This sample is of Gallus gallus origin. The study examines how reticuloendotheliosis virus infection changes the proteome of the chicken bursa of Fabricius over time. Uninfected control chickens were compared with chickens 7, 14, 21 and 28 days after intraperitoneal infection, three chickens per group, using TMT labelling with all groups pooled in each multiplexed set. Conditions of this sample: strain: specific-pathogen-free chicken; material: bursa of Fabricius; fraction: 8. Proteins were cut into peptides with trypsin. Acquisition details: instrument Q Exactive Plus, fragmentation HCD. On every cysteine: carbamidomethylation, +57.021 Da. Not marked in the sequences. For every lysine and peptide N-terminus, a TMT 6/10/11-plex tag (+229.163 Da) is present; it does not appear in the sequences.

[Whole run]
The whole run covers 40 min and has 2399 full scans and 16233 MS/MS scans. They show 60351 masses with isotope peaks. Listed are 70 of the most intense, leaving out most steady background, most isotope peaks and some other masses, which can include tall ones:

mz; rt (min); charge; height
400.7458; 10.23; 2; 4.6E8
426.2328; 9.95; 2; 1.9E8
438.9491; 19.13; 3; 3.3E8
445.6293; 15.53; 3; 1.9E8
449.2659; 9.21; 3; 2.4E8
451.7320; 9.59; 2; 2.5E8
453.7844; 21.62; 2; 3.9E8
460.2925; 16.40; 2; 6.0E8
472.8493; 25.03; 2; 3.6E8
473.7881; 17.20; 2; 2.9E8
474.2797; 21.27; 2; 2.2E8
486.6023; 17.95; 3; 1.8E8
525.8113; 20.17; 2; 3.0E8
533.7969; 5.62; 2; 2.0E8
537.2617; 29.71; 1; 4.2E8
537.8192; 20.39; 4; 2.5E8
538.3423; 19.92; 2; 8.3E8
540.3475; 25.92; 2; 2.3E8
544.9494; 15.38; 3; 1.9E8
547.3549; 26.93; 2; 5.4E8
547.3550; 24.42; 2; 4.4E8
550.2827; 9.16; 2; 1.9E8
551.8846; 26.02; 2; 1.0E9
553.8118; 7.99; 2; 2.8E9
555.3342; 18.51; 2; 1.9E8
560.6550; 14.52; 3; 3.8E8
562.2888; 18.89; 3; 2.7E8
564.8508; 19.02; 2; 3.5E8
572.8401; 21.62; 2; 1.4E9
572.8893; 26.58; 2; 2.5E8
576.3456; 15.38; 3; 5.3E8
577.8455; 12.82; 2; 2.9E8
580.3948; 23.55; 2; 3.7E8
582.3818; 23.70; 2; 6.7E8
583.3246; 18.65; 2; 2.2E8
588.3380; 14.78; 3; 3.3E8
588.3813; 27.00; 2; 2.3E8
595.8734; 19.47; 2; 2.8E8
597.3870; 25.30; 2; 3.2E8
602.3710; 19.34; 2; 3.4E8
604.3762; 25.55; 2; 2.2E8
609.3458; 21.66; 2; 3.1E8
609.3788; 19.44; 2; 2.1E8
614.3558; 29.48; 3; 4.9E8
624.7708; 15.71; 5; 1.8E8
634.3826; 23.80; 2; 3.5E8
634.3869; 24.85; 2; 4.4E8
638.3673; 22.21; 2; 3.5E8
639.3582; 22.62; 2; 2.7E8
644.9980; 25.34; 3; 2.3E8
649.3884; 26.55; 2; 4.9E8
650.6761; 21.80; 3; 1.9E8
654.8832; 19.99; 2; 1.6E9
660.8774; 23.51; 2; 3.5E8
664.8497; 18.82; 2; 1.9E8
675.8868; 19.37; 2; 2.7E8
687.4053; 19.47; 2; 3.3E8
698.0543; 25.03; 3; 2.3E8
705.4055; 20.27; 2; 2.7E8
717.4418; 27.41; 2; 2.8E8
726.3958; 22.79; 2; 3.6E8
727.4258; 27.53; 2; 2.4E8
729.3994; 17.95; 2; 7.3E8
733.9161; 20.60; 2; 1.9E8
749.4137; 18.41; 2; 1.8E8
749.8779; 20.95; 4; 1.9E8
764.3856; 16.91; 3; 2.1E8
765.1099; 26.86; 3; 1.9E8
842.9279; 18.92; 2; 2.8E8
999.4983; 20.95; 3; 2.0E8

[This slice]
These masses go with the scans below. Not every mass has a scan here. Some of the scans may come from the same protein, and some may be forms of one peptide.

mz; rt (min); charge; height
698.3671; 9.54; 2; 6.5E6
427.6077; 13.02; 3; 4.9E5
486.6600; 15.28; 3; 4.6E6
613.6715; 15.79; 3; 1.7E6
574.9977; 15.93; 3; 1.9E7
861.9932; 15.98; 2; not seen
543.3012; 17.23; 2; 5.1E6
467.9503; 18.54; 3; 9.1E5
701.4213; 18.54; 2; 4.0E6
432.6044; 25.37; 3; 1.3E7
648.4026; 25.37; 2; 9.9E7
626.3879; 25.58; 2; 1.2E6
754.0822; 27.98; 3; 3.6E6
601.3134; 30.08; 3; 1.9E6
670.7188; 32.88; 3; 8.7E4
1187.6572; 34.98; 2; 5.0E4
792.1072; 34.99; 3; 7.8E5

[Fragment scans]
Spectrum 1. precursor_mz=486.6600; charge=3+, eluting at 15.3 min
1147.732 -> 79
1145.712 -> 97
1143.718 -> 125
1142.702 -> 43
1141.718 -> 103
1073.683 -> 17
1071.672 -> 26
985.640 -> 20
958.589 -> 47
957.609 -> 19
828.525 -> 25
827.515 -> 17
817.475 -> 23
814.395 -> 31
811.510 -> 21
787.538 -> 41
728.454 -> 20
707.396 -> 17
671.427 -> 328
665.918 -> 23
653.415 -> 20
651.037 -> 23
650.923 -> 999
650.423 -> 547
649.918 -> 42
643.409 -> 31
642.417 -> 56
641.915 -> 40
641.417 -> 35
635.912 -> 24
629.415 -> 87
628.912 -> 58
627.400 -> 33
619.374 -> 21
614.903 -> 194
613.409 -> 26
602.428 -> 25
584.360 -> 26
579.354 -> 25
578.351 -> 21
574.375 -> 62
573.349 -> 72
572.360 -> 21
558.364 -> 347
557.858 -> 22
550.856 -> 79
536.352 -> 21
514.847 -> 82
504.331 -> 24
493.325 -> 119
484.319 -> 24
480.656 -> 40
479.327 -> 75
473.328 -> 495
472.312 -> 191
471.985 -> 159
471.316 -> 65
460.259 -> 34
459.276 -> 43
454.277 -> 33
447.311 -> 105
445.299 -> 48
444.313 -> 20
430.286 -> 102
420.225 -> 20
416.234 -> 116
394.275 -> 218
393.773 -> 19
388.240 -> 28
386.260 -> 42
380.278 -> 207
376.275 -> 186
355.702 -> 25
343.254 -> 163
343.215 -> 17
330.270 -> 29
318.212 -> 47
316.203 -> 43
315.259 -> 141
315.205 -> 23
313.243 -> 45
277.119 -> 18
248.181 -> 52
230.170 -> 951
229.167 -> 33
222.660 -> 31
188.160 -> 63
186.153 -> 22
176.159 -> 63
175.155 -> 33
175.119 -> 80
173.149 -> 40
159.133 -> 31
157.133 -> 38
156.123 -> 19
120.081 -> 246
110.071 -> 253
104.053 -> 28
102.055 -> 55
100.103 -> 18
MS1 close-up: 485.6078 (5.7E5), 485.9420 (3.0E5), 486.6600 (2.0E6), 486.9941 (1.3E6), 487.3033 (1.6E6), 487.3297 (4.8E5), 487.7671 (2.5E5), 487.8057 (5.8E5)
Peak annotations: 376.275 y1+ +K; 473.328 y2+ +P; 574.375 y3+ +T; 671.427 y4+ +P; 514.847 y5++ +K; 558.364 y6++ +S; 343.254 b1+ +I; 430.286 b2+ +S; 787.538 b3+ +K; 394.275 b3++; 985.640 b5+ +PT; 493.325 b5++; 653.415 y4-H2O+; 484.319 b5-H2O++; 315.259 a1+; 480.656 precursor-H2O+++; 230.170 cleaved tag
Proposed peptide: ISKPTPK (0.99)

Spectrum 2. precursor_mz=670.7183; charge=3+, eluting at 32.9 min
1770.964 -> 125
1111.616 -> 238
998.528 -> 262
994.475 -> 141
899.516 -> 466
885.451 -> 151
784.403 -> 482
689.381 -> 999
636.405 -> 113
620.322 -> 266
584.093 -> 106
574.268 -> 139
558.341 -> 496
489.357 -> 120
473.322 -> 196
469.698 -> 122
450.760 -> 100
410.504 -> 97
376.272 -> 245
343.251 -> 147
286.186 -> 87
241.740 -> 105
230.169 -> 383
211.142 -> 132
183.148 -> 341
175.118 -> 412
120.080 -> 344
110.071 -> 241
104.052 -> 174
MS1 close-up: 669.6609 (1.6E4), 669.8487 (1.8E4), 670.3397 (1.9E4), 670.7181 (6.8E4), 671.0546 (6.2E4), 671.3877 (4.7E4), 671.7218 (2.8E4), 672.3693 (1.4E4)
Peak annotations: 175.118 y1+ +R; 574.268 y4+ +HFD; 784.403 y6+ +PL; 885.451 y7+ +T; 998.528 y8+ +L; 1111.616 y9+ +I; 343.251 b1+ +I; 558.341 b3+ +SQ; 689.381 b4+ +M; 899.516 b6+ +PI; 183.148 PI-CO internal; 211.142 PI internal; 104.052 Imm-M; 110.071 Imm-H; 120.080 Imm-F; 230.169 cleaved tag
Proposed peptide: ISQMPIILTPLHFDR (0.99)

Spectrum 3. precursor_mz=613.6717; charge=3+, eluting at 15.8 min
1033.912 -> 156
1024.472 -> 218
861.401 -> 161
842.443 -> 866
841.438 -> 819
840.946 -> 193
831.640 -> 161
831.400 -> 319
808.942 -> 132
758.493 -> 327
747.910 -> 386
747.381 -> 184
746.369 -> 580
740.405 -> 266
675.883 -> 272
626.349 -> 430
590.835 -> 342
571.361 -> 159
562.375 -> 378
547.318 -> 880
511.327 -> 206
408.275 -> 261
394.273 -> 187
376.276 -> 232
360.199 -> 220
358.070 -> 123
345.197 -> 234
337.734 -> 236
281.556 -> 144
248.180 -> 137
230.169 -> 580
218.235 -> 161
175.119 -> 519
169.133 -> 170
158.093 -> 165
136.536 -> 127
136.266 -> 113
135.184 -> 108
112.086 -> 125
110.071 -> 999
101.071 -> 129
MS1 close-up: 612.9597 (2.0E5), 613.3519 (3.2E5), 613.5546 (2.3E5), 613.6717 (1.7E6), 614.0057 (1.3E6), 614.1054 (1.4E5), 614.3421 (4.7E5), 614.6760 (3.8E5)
Peak annotations: 175.119 y1+ +R; 360.199 y3+ +NA; 746.369 y7+; 861.401 y8+ +D; 1024.472 y9+ +Y; 747.910 y11++ +KI; 345.197 b1+ +D; 408.275 b3++ +KI; 547.318 b5++ +YD; 590.835 b6++ +S; 626.349 b7++ +A; 675.883 b8++ +V; 740.405 b9++ +E; 158.093 y1-NH3+; 112.086 Imm-R-NH3; 230.169 cleaved tag
Proposed peptide: DKIYDSAVENAR (0.99)

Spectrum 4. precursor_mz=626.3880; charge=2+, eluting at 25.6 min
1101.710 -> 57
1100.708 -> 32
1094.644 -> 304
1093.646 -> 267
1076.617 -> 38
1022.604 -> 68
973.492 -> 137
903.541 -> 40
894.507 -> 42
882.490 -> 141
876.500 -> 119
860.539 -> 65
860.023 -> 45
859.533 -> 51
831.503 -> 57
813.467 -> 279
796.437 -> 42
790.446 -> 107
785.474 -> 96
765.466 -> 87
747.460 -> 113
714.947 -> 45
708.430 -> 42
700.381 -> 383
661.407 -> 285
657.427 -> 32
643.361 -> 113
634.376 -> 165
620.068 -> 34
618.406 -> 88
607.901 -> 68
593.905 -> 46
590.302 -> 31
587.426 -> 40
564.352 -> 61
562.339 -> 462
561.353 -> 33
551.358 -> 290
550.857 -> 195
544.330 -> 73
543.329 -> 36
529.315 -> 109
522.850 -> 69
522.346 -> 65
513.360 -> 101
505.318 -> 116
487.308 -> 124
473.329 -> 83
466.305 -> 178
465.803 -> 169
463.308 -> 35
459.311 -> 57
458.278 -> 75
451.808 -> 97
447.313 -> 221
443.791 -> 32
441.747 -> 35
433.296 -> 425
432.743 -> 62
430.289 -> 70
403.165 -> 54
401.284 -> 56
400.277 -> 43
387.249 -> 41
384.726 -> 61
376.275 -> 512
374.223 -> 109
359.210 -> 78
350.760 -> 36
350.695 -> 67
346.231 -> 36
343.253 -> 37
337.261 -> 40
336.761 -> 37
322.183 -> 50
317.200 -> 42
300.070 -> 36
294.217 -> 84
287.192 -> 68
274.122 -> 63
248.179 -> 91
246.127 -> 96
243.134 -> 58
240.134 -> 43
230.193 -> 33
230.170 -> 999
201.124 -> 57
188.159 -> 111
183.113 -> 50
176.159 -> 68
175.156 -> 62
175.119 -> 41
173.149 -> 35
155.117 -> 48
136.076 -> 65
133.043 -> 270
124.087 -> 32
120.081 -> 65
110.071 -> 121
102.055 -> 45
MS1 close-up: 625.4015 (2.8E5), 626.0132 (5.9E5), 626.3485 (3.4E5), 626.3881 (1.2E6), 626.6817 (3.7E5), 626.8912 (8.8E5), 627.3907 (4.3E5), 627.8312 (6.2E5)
Peak annotations: 376.275 y1+ +K; 505.318 y2+ +E; 618.406 y3+ +L; 765.466 y4+ +F; 287.192 b1+ +G; 374.223 b2+ +S; 487.308 b3+ +L; 634.376 b4+ +F; 747.460 b5+ +L; 876.500 b6+ +E; 860.539 y5-H2O+; 346.231 a2+; 459.311 a3+; 102.055 Imm-E; 120.081 Imm-F; 230.170 cleaved tag
Proposed peptide: GSLFLEK (0.99)
Probably mixed in: EVANGLCLEVEGK/3 at m/z 626.01, with 433.296 y2+; 458.278 b2+; 529.315 b3+; 562.339 y3+; 643.361 b4+; 661.407 y4+; 700.381 b5+; 790.446 y5+; 813.467 b6+; 973.492 b7+

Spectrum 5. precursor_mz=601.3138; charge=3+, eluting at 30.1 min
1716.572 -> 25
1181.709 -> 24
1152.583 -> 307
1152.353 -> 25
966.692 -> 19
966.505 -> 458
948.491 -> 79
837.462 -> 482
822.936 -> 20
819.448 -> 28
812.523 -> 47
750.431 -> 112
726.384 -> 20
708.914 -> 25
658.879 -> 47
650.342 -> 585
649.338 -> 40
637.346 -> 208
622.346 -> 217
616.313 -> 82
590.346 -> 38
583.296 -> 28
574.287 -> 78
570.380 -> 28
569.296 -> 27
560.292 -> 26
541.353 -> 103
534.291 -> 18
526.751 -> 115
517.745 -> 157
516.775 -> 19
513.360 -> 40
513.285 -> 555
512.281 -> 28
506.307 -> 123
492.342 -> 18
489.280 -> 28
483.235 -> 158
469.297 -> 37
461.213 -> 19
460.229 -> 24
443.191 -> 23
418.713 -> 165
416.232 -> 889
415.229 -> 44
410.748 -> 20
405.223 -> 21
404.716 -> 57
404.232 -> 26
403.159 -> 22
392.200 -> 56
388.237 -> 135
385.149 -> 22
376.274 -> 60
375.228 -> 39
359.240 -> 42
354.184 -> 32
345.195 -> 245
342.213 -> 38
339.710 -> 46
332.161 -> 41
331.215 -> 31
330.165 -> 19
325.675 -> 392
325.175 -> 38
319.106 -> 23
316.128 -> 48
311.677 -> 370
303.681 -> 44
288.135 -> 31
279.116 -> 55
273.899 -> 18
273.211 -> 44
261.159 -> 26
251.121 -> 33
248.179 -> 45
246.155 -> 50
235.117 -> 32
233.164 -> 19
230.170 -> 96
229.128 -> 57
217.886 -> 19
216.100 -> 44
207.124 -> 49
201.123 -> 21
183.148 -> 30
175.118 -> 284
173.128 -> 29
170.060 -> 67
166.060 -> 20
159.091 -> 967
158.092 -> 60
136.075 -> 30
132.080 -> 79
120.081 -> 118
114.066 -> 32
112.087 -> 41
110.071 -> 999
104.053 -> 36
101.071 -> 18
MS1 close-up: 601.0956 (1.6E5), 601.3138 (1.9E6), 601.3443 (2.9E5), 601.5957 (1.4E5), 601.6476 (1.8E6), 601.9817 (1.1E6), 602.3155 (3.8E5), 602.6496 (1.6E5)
Peak annotations: 175.118 y1+ +R; 246.155 y2+ +A; 359.240 y3+ +L; 506.307 y4+ +F; 637.346 y5+ +M; 750.431 y6+ +L; 837.462 y7+ +S; 966.505 y8+ +E; 1152.583 y9+ +W; 345.195 b1+ +D; 416.232 b2+ +A; 513.285 b3+ +P; 650.342 b4+ +H; 325.675 b4++; 418.713 b5++ +W; 483.235 b6++ +E; 526.751 b7++ +S; 583.296 b8++ +L; 158.092 y1-NH3+; 229.128 y2-NH3+; 342.213 y3-NH3+; 489.280 y4-NH3+; 819.448 y7-H2O+; 948.491 y8-H2O+; 517.745 b7-H2O++; 574.287 b8-H2O++; 388.237 a2+; 622.346 a4+; 173.128 SL-CO internal; 201.123 SL internal; 207.124 PH-CO internal; 233.164 FL-CO internal; 235.117 PH internal; 251.121 MF-CO internal; 261.159 FL internal; 279.116 MF internal; 288.135 WE-CO internal; 316.128 WE internal; 330.165 ESL internal; 332.161 SLM internal; 385.149 WES-H2O internal; 392.200 LMF internal; 403.159 WES internal; 104.053 Imm-M; 110.071 Imm-H; 112.087 Imm-R-NH3; 120.081 Imm-F; 159.091 Imm-W; 230.170 cleaved tag
Proposed peptide: DAPHWESLMFLAR (0.99)

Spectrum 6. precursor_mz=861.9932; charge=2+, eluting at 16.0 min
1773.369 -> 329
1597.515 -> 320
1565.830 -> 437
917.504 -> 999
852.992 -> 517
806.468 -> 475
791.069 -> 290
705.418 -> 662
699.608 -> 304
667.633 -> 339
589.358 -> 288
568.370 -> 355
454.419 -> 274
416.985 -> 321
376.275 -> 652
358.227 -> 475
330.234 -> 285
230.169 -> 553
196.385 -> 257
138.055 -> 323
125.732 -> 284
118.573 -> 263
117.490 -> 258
Peak annotations: 376.275 y1+ +K; 917.504 y6+; 358.227 b2+ +GA; 568.370 b4+ +PL; 705.418 b5+ +H; 806.468 b6+ +T; 330.234 a2+; 852.992 precursor-H2O++; 230.169 cleaved tag
Proposed peptide: GAPLHTPVTEDK (0.90)

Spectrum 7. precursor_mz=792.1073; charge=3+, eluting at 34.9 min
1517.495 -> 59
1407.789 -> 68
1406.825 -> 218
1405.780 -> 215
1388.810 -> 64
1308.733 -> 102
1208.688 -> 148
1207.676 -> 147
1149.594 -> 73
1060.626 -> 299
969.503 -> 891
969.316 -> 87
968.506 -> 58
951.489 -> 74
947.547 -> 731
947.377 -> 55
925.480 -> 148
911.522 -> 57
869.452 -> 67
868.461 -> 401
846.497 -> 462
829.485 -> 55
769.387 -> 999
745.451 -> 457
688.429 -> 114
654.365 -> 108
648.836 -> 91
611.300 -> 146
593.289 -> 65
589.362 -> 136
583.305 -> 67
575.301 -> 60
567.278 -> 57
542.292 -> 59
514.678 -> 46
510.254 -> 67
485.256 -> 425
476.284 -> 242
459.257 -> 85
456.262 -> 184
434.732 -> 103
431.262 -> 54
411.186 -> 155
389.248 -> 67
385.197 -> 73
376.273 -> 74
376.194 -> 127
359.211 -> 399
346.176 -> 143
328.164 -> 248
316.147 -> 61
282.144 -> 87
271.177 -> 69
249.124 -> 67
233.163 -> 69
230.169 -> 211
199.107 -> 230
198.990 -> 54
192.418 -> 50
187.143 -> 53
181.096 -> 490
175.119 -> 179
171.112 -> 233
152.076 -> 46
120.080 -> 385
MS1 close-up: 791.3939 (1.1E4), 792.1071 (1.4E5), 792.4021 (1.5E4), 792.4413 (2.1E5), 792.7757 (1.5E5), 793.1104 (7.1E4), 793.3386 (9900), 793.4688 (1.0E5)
Peak annotations: 175.119 y1+ +R; 389.248 y3+ +TL; 476.284 y4+ +S; 589.362 y5+ +L; 688.429 y6+ +V; 745.451 y7+ +G; 846.497 y8+ +T; 947.547 y9+ +T; 1060.626 y10+ +L; 1308.733 y12+ +TF; 1405.780 y13+ +P; 359.211 b1+ +E; 456.262 b2+ +P; 654.365 b4+ +PT; 769.387 b5+ +D; 868.461 b6+ +V; 969.503 b7+ +T; 271.177 y2-NH3+; 459.257 y4-NH3+; 951.489 b7-H2O+; 1149.594 b9-H2O+; 171.112 PT-CO internal; 181.096 PT-H2O internal; 199.107 PT internal; 249.124 TF internal; 316.147 TDV internal; 328.164 PTF-H2O internal; 346.176 PTF internal; 411.186 PPTD internal; 510.254 PPTDV internal; 611.300 PPTDVT internal; 120.080 Imm-F; 230.169 cleaved tag
Proposed peptide: EPPTDVTPTFLTTGVLSTLR (0.99)

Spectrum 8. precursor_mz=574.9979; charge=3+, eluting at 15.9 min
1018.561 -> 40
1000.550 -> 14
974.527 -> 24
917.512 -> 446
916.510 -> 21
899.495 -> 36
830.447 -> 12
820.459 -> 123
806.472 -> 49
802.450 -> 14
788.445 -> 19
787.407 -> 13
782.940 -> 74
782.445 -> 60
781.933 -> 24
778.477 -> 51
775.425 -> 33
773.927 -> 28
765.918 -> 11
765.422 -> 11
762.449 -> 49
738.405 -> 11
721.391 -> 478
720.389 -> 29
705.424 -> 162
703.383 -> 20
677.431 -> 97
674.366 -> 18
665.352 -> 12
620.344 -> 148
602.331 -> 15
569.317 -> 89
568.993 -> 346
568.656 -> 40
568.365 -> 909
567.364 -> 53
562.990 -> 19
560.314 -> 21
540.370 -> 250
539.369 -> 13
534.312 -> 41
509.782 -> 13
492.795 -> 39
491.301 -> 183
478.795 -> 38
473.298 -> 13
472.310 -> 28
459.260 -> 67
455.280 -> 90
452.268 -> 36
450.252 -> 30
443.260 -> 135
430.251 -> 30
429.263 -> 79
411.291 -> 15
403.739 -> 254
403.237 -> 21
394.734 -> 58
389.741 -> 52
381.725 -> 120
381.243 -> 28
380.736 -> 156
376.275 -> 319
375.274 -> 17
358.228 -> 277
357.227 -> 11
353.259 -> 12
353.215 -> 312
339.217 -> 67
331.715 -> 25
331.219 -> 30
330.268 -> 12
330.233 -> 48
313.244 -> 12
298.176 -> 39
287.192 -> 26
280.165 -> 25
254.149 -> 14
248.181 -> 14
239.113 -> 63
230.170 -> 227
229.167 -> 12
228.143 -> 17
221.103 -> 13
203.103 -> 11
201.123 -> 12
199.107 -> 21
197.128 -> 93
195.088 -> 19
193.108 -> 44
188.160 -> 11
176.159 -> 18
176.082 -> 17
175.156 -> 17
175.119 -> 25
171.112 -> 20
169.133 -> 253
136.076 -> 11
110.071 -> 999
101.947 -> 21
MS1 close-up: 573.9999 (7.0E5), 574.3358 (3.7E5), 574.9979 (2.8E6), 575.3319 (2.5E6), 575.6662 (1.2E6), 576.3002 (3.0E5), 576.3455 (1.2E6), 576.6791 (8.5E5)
Same neutral mass as scan 6, at another charge and at about the same time. Shared peaks include that scan's b2+, b4+, b5+, b6+, y1+ and y6+.
Peak annotations: 376.275 y1+ +K; 491.301 y2+ +D; 620.344 y3+ +E; 721.391 y4+ +T; 820.459 y5+ +V; 917.512 y6+ +P; 459.260 y6++; 1018.561 y7+ +T; 509.782 y7++; 287.192 b1+ +G; 358.228 b2+ +A; 455.280 b3+ +P; 568.365 b4+ +L; 705.424 b5+ +H; 353.215 b5++; 806.472 b6+ +T; 403.739 b6++; 452.268 b7++ +P; 602.331 y3-H2O+; 703.383 y4-H2O+; 802.450 y5-H2O+; 899.495 y6-H2O+; 450.252 y6-H2O++; 1000.550 y7-H2O+; 394.734 b6-H2O++; 443.260 b7-H2O++; 492.795 b8-H2O++; 665.352 b11-H2O++; 330.233 a2+; 540.370 a4+; 677.431 a5+; 778.477 a6+; 568.993 precursor-H2O+++; 569.317 precursor-NH3+++; 169.133 PV-CO internal; 171.112 TP-CO internal; 197.128 PV internal; 199.107 TP internal; 201.123 VT internal; 221.103 HT-H2O internal; 239.113 HT internal; 280.165 TPV-H2O internal; 298.176 TPV internal; 110.071 Imm-H; 230.170 cleaved tag
Proposed peptide: GAPLHTPVTEDK (0.99)

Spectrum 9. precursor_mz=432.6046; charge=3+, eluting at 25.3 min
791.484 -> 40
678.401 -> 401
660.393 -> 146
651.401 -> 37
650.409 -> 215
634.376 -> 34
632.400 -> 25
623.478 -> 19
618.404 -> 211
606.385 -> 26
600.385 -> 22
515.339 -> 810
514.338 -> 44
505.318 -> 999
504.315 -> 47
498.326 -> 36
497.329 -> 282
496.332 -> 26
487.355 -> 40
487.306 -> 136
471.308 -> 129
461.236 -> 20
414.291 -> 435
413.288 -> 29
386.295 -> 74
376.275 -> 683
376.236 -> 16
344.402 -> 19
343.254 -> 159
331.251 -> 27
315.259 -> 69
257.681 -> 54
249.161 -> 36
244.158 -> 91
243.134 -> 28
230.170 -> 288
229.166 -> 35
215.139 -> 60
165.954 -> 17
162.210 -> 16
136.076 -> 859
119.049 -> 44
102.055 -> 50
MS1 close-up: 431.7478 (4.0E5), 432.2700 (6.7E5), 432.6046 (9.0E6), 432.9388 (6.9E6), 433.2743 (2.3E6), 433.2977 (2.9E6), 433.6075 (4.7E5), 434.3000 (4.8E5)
Peak annotations: 376.275 y1+ +K; 505.318 y2+ +E; 618.404 y3+ +L; 343.254 b1+ +L; 414.291 b2+ +A; 515.339 b3+ +T; 678.401 b4+ +Y; 791.484 b5+ +L; 487.306 y2-H2O+; 244.158 y2-H2O++; 497.329 b3-H2O+; 660.393 b4-H2O+; 315.259 a1+; 386.295 a2+; 650.409 a4+; 215.139 LE-CO internal; 243.134 LE internal; 102.055 Imm-E; 136.076 Imm-Y; 230.170 cleaved tag
Proposed peptide: LATYLEK (0.99)

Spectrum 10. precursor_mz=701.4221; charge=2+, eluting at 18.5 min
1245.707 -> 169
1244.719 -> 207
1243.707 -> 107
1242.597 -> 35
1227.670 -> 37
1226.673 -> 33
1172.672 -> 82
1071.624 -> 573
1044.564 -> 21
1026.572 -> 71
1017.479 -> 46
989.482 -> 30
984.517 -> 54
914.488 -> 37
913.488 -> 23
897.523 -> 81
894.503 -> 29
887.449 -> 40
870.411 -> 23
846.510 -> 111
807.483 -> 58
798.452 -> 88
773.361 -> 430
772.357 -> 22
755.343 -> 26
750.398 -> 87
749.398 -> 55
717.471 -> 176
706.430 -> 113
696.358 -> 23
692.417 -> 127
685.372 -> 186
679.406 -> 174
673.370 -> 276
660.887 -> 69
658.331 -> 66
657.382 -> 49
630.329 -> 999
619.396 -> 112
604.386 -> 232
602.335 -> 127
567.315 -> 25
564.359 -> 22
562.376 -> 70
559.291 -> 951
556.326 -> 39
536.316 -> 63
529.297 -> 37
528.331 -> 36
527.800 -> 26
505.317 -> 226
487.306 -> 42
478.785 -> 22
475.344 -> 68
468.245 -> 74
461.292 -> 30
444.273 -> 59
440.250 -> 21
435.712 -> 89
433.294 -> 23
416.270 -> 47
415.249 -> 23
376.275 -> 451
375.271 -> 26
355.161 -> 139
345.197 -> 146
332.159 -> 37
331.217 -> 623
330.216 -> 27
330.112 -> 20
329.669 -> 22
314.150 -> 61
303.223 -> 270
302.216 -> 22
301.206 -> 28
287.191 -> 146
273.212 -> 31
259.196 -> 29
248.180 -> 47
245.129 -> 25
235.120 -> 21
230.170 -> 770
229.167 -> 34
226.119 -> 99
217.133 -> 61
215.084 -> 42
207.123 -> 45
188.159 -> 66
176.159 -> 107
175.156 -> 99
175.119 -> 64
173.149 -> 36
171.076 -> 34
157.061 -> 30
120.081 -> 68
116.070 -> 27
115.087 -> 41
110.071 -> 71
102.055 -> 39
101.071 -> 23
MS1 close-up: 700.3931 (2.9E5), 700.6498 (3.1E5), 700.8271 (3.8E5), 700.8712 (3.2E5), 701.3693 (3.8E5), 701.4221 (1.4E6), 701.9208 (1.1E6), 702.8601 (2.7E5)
Peak annotations: 376.275 y1+ +K; 505.317 y2+ +E; 604.386 y3+ +V; 717.471 y4+ +I; 846.510 y5+ +E; 1071.624 y7+ +PQ; 536.316 y7++; 331.217 b1+ +T; 556.326 b3+ +PQ; 685.372 b4+ +E; 798.452 b5+ +I; 897.523 b6+ +V; 1026.572 b7+ +E; 487.306 y2-H2O+; 415.249 y5-NH3++; 478.785 y6-H2O++; 527.800 y7-NH3++; 303.223 a1+; 528.331 a3+; 692.417 precursor-H2O++; 355.161 PQE internal; 468.245 PQEI internal; 567.315 PQEIV internal; 696.358 PQEIVE internal; 101.071 Imm-Q; 102.055 Imm-E; 230.170 cleaved tag
Proposed peptide: TPQEIVEK (0.99)

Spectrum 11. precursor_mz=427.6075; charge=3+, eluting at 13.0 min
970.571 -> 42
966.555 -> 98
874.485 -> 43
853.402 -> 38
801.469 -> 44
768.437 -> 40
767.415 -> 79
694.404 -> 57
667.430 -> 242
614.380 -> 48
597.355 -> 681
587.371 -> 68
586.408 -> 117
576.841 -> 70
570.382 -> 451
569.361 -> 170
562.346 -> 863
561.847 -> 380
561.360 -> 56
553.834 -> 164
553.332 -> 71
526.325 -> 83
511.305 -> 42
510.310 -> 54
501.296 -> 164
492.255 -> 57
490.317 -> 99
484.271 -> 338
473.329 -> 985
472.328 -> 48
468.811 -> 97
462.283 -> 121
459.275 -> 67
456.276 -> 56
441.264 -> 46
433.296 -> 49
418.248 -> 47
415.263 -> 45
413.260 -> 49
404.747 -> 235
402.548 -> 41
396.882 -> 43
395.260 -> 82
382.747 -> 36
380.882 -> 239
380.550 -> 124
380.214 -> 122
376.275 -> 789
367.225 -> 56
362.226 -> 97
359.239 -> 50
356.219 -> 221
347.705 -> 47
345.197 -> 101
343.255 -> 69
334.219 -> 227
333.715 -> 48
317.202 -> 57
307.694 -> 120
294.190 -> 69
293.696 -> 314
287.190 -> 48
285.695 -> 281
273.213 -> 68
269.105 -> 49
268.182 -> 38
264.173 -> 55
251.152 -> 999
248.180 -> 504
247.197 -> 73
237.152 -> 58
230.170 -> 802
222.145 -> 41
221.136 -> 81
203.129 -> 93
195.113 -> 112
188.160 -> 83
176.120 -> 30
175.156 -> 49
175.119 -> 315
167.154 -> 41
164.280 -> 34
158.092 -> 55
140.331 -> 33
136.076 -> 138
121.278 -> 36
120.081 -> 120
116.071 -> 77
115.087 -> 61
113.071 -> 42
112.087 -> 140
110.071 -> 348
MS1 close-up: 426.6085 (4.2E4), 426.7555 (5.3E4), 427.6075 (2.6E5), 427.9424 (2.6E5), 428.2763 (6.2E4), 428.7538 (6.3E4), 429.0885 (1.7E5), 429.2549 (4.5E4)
Peak annotations: 376.275 y1+ +K; 473.329 y2+ +P; 570.382 y3+ +P; 285.695 y3++; 667.430 y4+ +P; 334.219 y4++; 468.811 y6++ +RL; 345.197 b1+ +D; 501.296 b2+ +R; 251.152 b2++; 614.380 b3+ +L; 307.694 b3++; 356.219 b4++ +P; 404.747 b5++ +P; 484.271 b2-NH3+; 597.355 b3-NH3+; 694.404 b4-NH3+; 347.705 b4-NH3++; 317.202 a1+; 195.113 PP internal; 112.087 Imm-R-NH3; 230.170 cleaved tag
Proposed peptide: DRLPPPK (0.99)

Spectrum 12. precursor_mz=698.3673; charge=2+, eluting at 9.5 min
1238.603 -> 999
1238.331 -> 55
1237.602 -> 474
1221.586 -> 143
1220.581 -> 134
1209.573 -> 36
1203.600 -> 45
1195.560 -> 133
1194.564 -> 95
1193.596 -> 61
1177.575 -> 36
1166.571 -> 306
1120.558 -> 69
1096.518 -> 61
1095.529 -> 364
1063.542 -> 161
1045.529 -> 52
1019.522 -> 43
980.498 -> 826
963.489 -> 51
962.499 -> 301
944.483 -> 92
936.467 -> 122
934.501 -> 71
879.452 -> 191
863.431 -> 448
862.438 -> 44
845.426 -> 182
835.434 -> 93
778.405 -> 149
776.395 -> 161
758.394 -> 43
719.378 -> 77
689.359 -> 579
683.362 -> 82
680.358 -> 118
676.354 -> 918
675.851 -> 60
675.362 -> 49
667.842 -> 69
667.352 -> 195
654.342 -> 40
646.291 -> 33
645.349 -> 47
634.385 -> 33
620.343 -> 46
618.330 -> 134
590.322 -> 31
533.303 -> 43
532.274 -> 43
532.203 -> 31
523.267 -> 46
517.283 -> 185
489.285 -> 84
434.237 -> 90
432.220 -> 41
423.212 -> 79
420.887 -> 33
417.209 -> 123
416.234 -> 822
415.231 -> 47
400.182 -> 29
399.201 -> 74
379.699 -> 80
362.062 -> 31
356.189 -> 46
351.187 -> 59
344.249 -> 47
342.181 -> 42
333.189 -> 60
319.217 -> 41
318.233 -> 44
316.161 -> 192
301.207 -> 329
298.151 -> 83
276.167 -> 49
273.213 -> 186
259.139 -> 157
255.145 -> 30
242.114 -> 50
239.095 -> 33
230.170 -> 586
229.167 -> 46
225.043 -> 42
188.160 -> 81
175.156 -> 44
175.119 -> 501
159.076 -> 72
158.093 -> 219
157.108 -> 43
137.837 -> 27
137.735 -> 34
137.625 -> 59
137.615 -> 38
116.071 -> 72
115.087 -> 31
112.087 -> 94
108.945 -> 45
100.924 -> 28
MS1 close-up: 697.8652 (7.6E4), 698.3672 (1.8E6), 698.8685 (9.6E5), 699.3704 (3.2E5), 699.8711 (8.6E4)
Peak annotations: 175.119 y1+ +R; 276.167 y2+ +T; 333.189 y3+ +G; 434.237 y4+ +T; 533.303 y5+ +V; 620.343 y6+ +S; 778.405 y8+ +TG; 879.452 y9+ +T; 980.498 y10+ +T; 1095.529 y11+ +D; 301.207 b1+ +A; 416.234 b2+ +D; 517.283 b3+ +T; 618.330 b4+ +T; 719.378 b5+ +T; 776.395 b6+ +G; 863.431 b7+ +S; 962.499 b8+ +V; 1063.542 b9+ +T; 1120.558 b10+ +G; 157.108 y1-H2O+; 158.093 y1-NH3+; 259.139 y2-NH3+; 316.161 y3-NH3+; 417.209 y4-NH3+; 758.394 b6-H2O+; 845.426 b7-H2O+; 944.483 b8-H2O+; 1045.529 b9-H2O+; 1203.600 b11-H2O+; 273.213 a1+; 489.285 a3+; 835.434 a7+; 934.501 a8+; 689.359 precursor-H2O++; 159.076 TG internal; 112.087 Imm-R-NH3; 230.170 cleaved tag
Proposed peptide: ADTTTGSVTGTR (0.99)

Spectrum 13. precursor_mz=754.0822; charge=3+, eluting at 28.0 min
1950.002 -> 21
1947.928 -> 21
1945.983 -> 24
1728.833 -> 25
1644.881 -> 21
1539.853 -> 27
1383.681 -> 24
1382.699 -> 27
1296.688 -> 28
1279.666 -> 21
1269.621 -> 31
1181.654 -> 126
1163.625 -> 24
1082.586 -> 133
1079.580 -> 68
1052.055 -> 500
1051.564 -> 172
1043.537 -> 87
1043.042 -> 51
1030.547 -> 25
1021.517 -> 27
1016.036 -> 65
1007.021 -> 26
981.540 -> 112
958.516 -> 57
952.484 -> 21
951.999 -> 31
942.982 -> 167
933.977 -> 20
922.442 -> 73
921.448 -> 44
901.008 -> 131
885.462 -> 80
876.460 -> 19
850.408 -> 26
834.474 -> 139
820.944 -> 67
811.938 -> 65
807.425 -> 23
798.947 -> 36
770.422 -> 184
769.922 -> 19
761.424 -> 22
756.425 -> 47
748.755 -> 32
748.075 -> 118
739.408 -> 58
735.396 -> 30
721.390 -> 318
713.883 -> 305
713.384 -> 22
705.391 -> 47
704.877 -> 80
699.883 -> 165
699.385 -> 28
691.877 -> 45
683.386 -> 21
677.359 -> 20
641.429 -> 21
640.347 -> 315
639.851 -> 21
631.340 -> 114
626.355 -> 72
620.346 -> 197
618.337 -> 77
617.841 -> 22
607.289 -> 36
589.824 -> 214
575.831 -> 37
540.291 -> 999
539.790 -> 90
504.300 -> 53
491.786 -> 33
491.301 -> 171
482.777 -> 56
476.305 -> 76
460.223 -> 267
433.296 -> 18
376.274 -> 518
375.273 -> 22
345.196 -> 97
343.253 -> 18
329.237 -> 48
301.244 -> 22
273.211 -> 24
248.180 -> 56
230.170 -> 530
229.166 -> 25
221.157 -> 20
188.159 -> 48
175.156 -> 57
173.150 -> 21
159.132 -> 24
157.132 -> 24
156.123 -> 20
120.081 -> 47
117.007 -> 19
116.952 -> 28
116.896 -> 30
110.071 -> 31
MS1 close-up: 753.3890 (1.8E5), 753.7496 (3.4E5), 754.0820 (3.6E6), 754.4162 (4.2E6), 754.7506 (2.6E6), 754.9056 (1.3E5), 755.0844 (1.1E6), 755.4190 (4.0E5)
Peak annotations: 376.274 y1+ +K; 491.301 y2+ +D; 620.346 y3+ +E; 721.390 y4+ +T; 834.474 y5+ +L; 981.540 y6+ +F; 1082.586 y7+ +T; 1181.654 y8+ +V; 1296.688 y9+ +D; 901.008 y11++ +FK; 958.516 y12++ +D; 345.196 b1+ +D; 460.223 b2+ +D; 607.289 b3+ +F; 482.777 b4++ +K; 1079.580 b5+ +D; 540.291 b5++; 589.824 b6++ +V; 640.347 b7++ +T; 713.883 b8++ +F; 1539.853 b9+ +L; 770.422 b9++; 820.944 b10++ +T; 885.462 b11++ +E; 942.982 b12++ +D; 1279.666 y9-NH3+; 631.340 b7-H2O++; 704.877 b8-H2O++; 761.424 b9-H2O++; 811.938 b10-H2O++; 876.460 b11-H2O++; 933.977 b12-H2O++; 748.075 precursor-H2O+++; 120.081 Imm-F; 230.170 cleaved tag
Proposed peptide: DDFKDVTFLTEDK (0.99)

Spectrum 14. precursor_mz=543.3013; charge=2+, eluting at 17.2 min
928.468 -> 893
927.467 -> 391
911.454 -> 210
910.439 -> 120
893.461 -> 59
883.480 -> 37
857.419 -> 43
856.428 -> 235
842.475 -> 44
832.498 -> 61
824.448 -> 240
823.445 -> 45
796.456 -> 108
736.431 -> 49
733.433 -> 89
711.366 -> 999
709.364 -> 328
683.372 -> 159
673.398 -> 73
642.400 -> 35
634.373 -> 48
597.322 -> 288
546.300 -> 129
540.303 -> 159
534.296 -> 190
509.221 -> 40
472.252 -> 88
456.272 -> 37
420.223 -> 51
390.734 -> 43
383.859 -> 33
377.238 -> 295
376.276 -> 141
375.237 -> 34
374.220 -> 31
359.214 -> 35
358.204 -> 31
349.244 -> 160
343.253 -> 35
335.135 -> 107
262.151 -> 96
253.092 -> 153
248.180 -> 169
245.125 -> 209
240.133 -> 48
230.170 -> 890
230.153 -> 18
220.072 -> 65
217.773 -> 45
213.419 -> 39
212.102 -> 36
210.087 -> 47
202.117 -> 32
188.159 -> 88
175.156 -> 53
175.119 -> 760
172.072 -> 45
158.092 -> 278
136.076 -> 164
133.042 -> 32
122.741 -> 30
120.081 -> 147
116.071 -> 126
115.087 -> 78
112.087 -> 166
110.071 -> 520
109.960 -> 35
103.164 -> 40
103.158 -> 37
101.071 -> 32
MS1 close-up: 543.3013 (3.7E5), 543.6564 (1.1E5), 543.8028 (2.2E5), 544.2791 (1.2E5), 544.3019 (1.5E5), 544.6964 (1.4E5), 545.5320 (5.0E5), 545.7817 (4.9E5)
Peak annotations: 175.119 y1+ +R; 262.151 y2+ +S; 375.237 y3+ +I; 546.300 y5+ +GN; 709.364 y6+ +Y; 377.238 b1+ +F; 540.303 b2+ +Y; 597.322 b3+ +G; 711.366 b4+ +N; 824.448 b5+ +I; 158.092 y1-NH3+; 245.125 y2-NH3+; 358.204 y3-NH3+; 472.252 y4-NH3+; 349.244 a1+; 683.372 a4+; 796.456 a5+; 534.296 precursor-H2O++; 172.072 GN internal; 335.135 YGN internal; 112.087 Imm-R-NH3; 120.081 Imm-F; 136.076 Imm-Y; 230.170 cleaved tag
Proposed peptide: FYGNISR (0.98)

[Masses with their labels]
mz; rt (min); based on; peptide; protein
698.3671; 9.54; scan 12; ADTTTGSVTGTR; EHMT1
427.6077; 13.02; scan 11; DRLPPPK; RSF1
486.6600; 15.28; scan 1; ISKPTPK; RSF1
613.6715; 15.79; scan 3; DKIYDSAVENAR; KRT18 (or a close relative)
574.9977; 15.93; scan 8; GAPLHTPVTEDK; ETFDH
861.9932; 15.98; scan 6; GAPLHTPVTEDK; ETFDH
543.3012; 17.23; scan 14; FYGNISR; EHMT1
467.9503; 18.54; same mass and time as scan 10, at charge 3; TPQEIVEK; RSF1
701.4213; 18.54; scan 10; TPQEIVEK; RSF1
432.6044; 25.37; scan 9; LATYLEK; KRT18 (or a close relative)
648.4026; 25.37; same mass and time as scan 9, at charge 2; LATYLEK; KRT18 (or a close relative)
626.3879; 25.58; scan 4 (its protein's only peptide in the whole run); GSLFLEK; CDCA7 (rests on one peptide)
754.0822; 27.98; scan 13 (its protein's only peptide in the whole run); DDFKDVTFLTEDK; UBE3A (rests on one peptide)
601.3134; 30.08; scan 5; DAPHWESLMFLAR; GMPS
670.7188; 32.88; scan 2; ISQMPIILTPLHFDR; GMPS
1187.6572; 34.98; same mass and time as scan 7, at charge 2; EPPTDVTPTFLTTGVLSTLR; GMPS
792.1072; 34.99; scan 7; EPPTDVTPTFLTTGVLSTLR; GMPS

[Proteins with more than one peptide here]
- Scans 1, 10 and 11: 3 peptides of Remodeling and spacing factor 1 (RSF1, A0A8V0XDX9). These scans cover residues 369-376, 581-587 and 773-779 of its 1424 residues.
- Scans 2, 5 and 7: 3 peptides of GMP synthase [glutamine-hydrolyzing] (GMPS, F1NAQ8). These scans cover residues 602-614, 636-655 and 674-688 of its 759 residues.
- Scans 3 and 9: 2 peptides of Keratin 18 (KRT18, A0A8V1A2T7). These scans cover residues 92-98 and 139-150 of its 429 residues.
- Scans 12 and 14: 2 peptides of [histone H3]-lysine(9) N-methyltransferase (EHMT1, A0A3Q2U3H4). These scans cover residues 696-707 and 1217-1223 of its 1325 residues.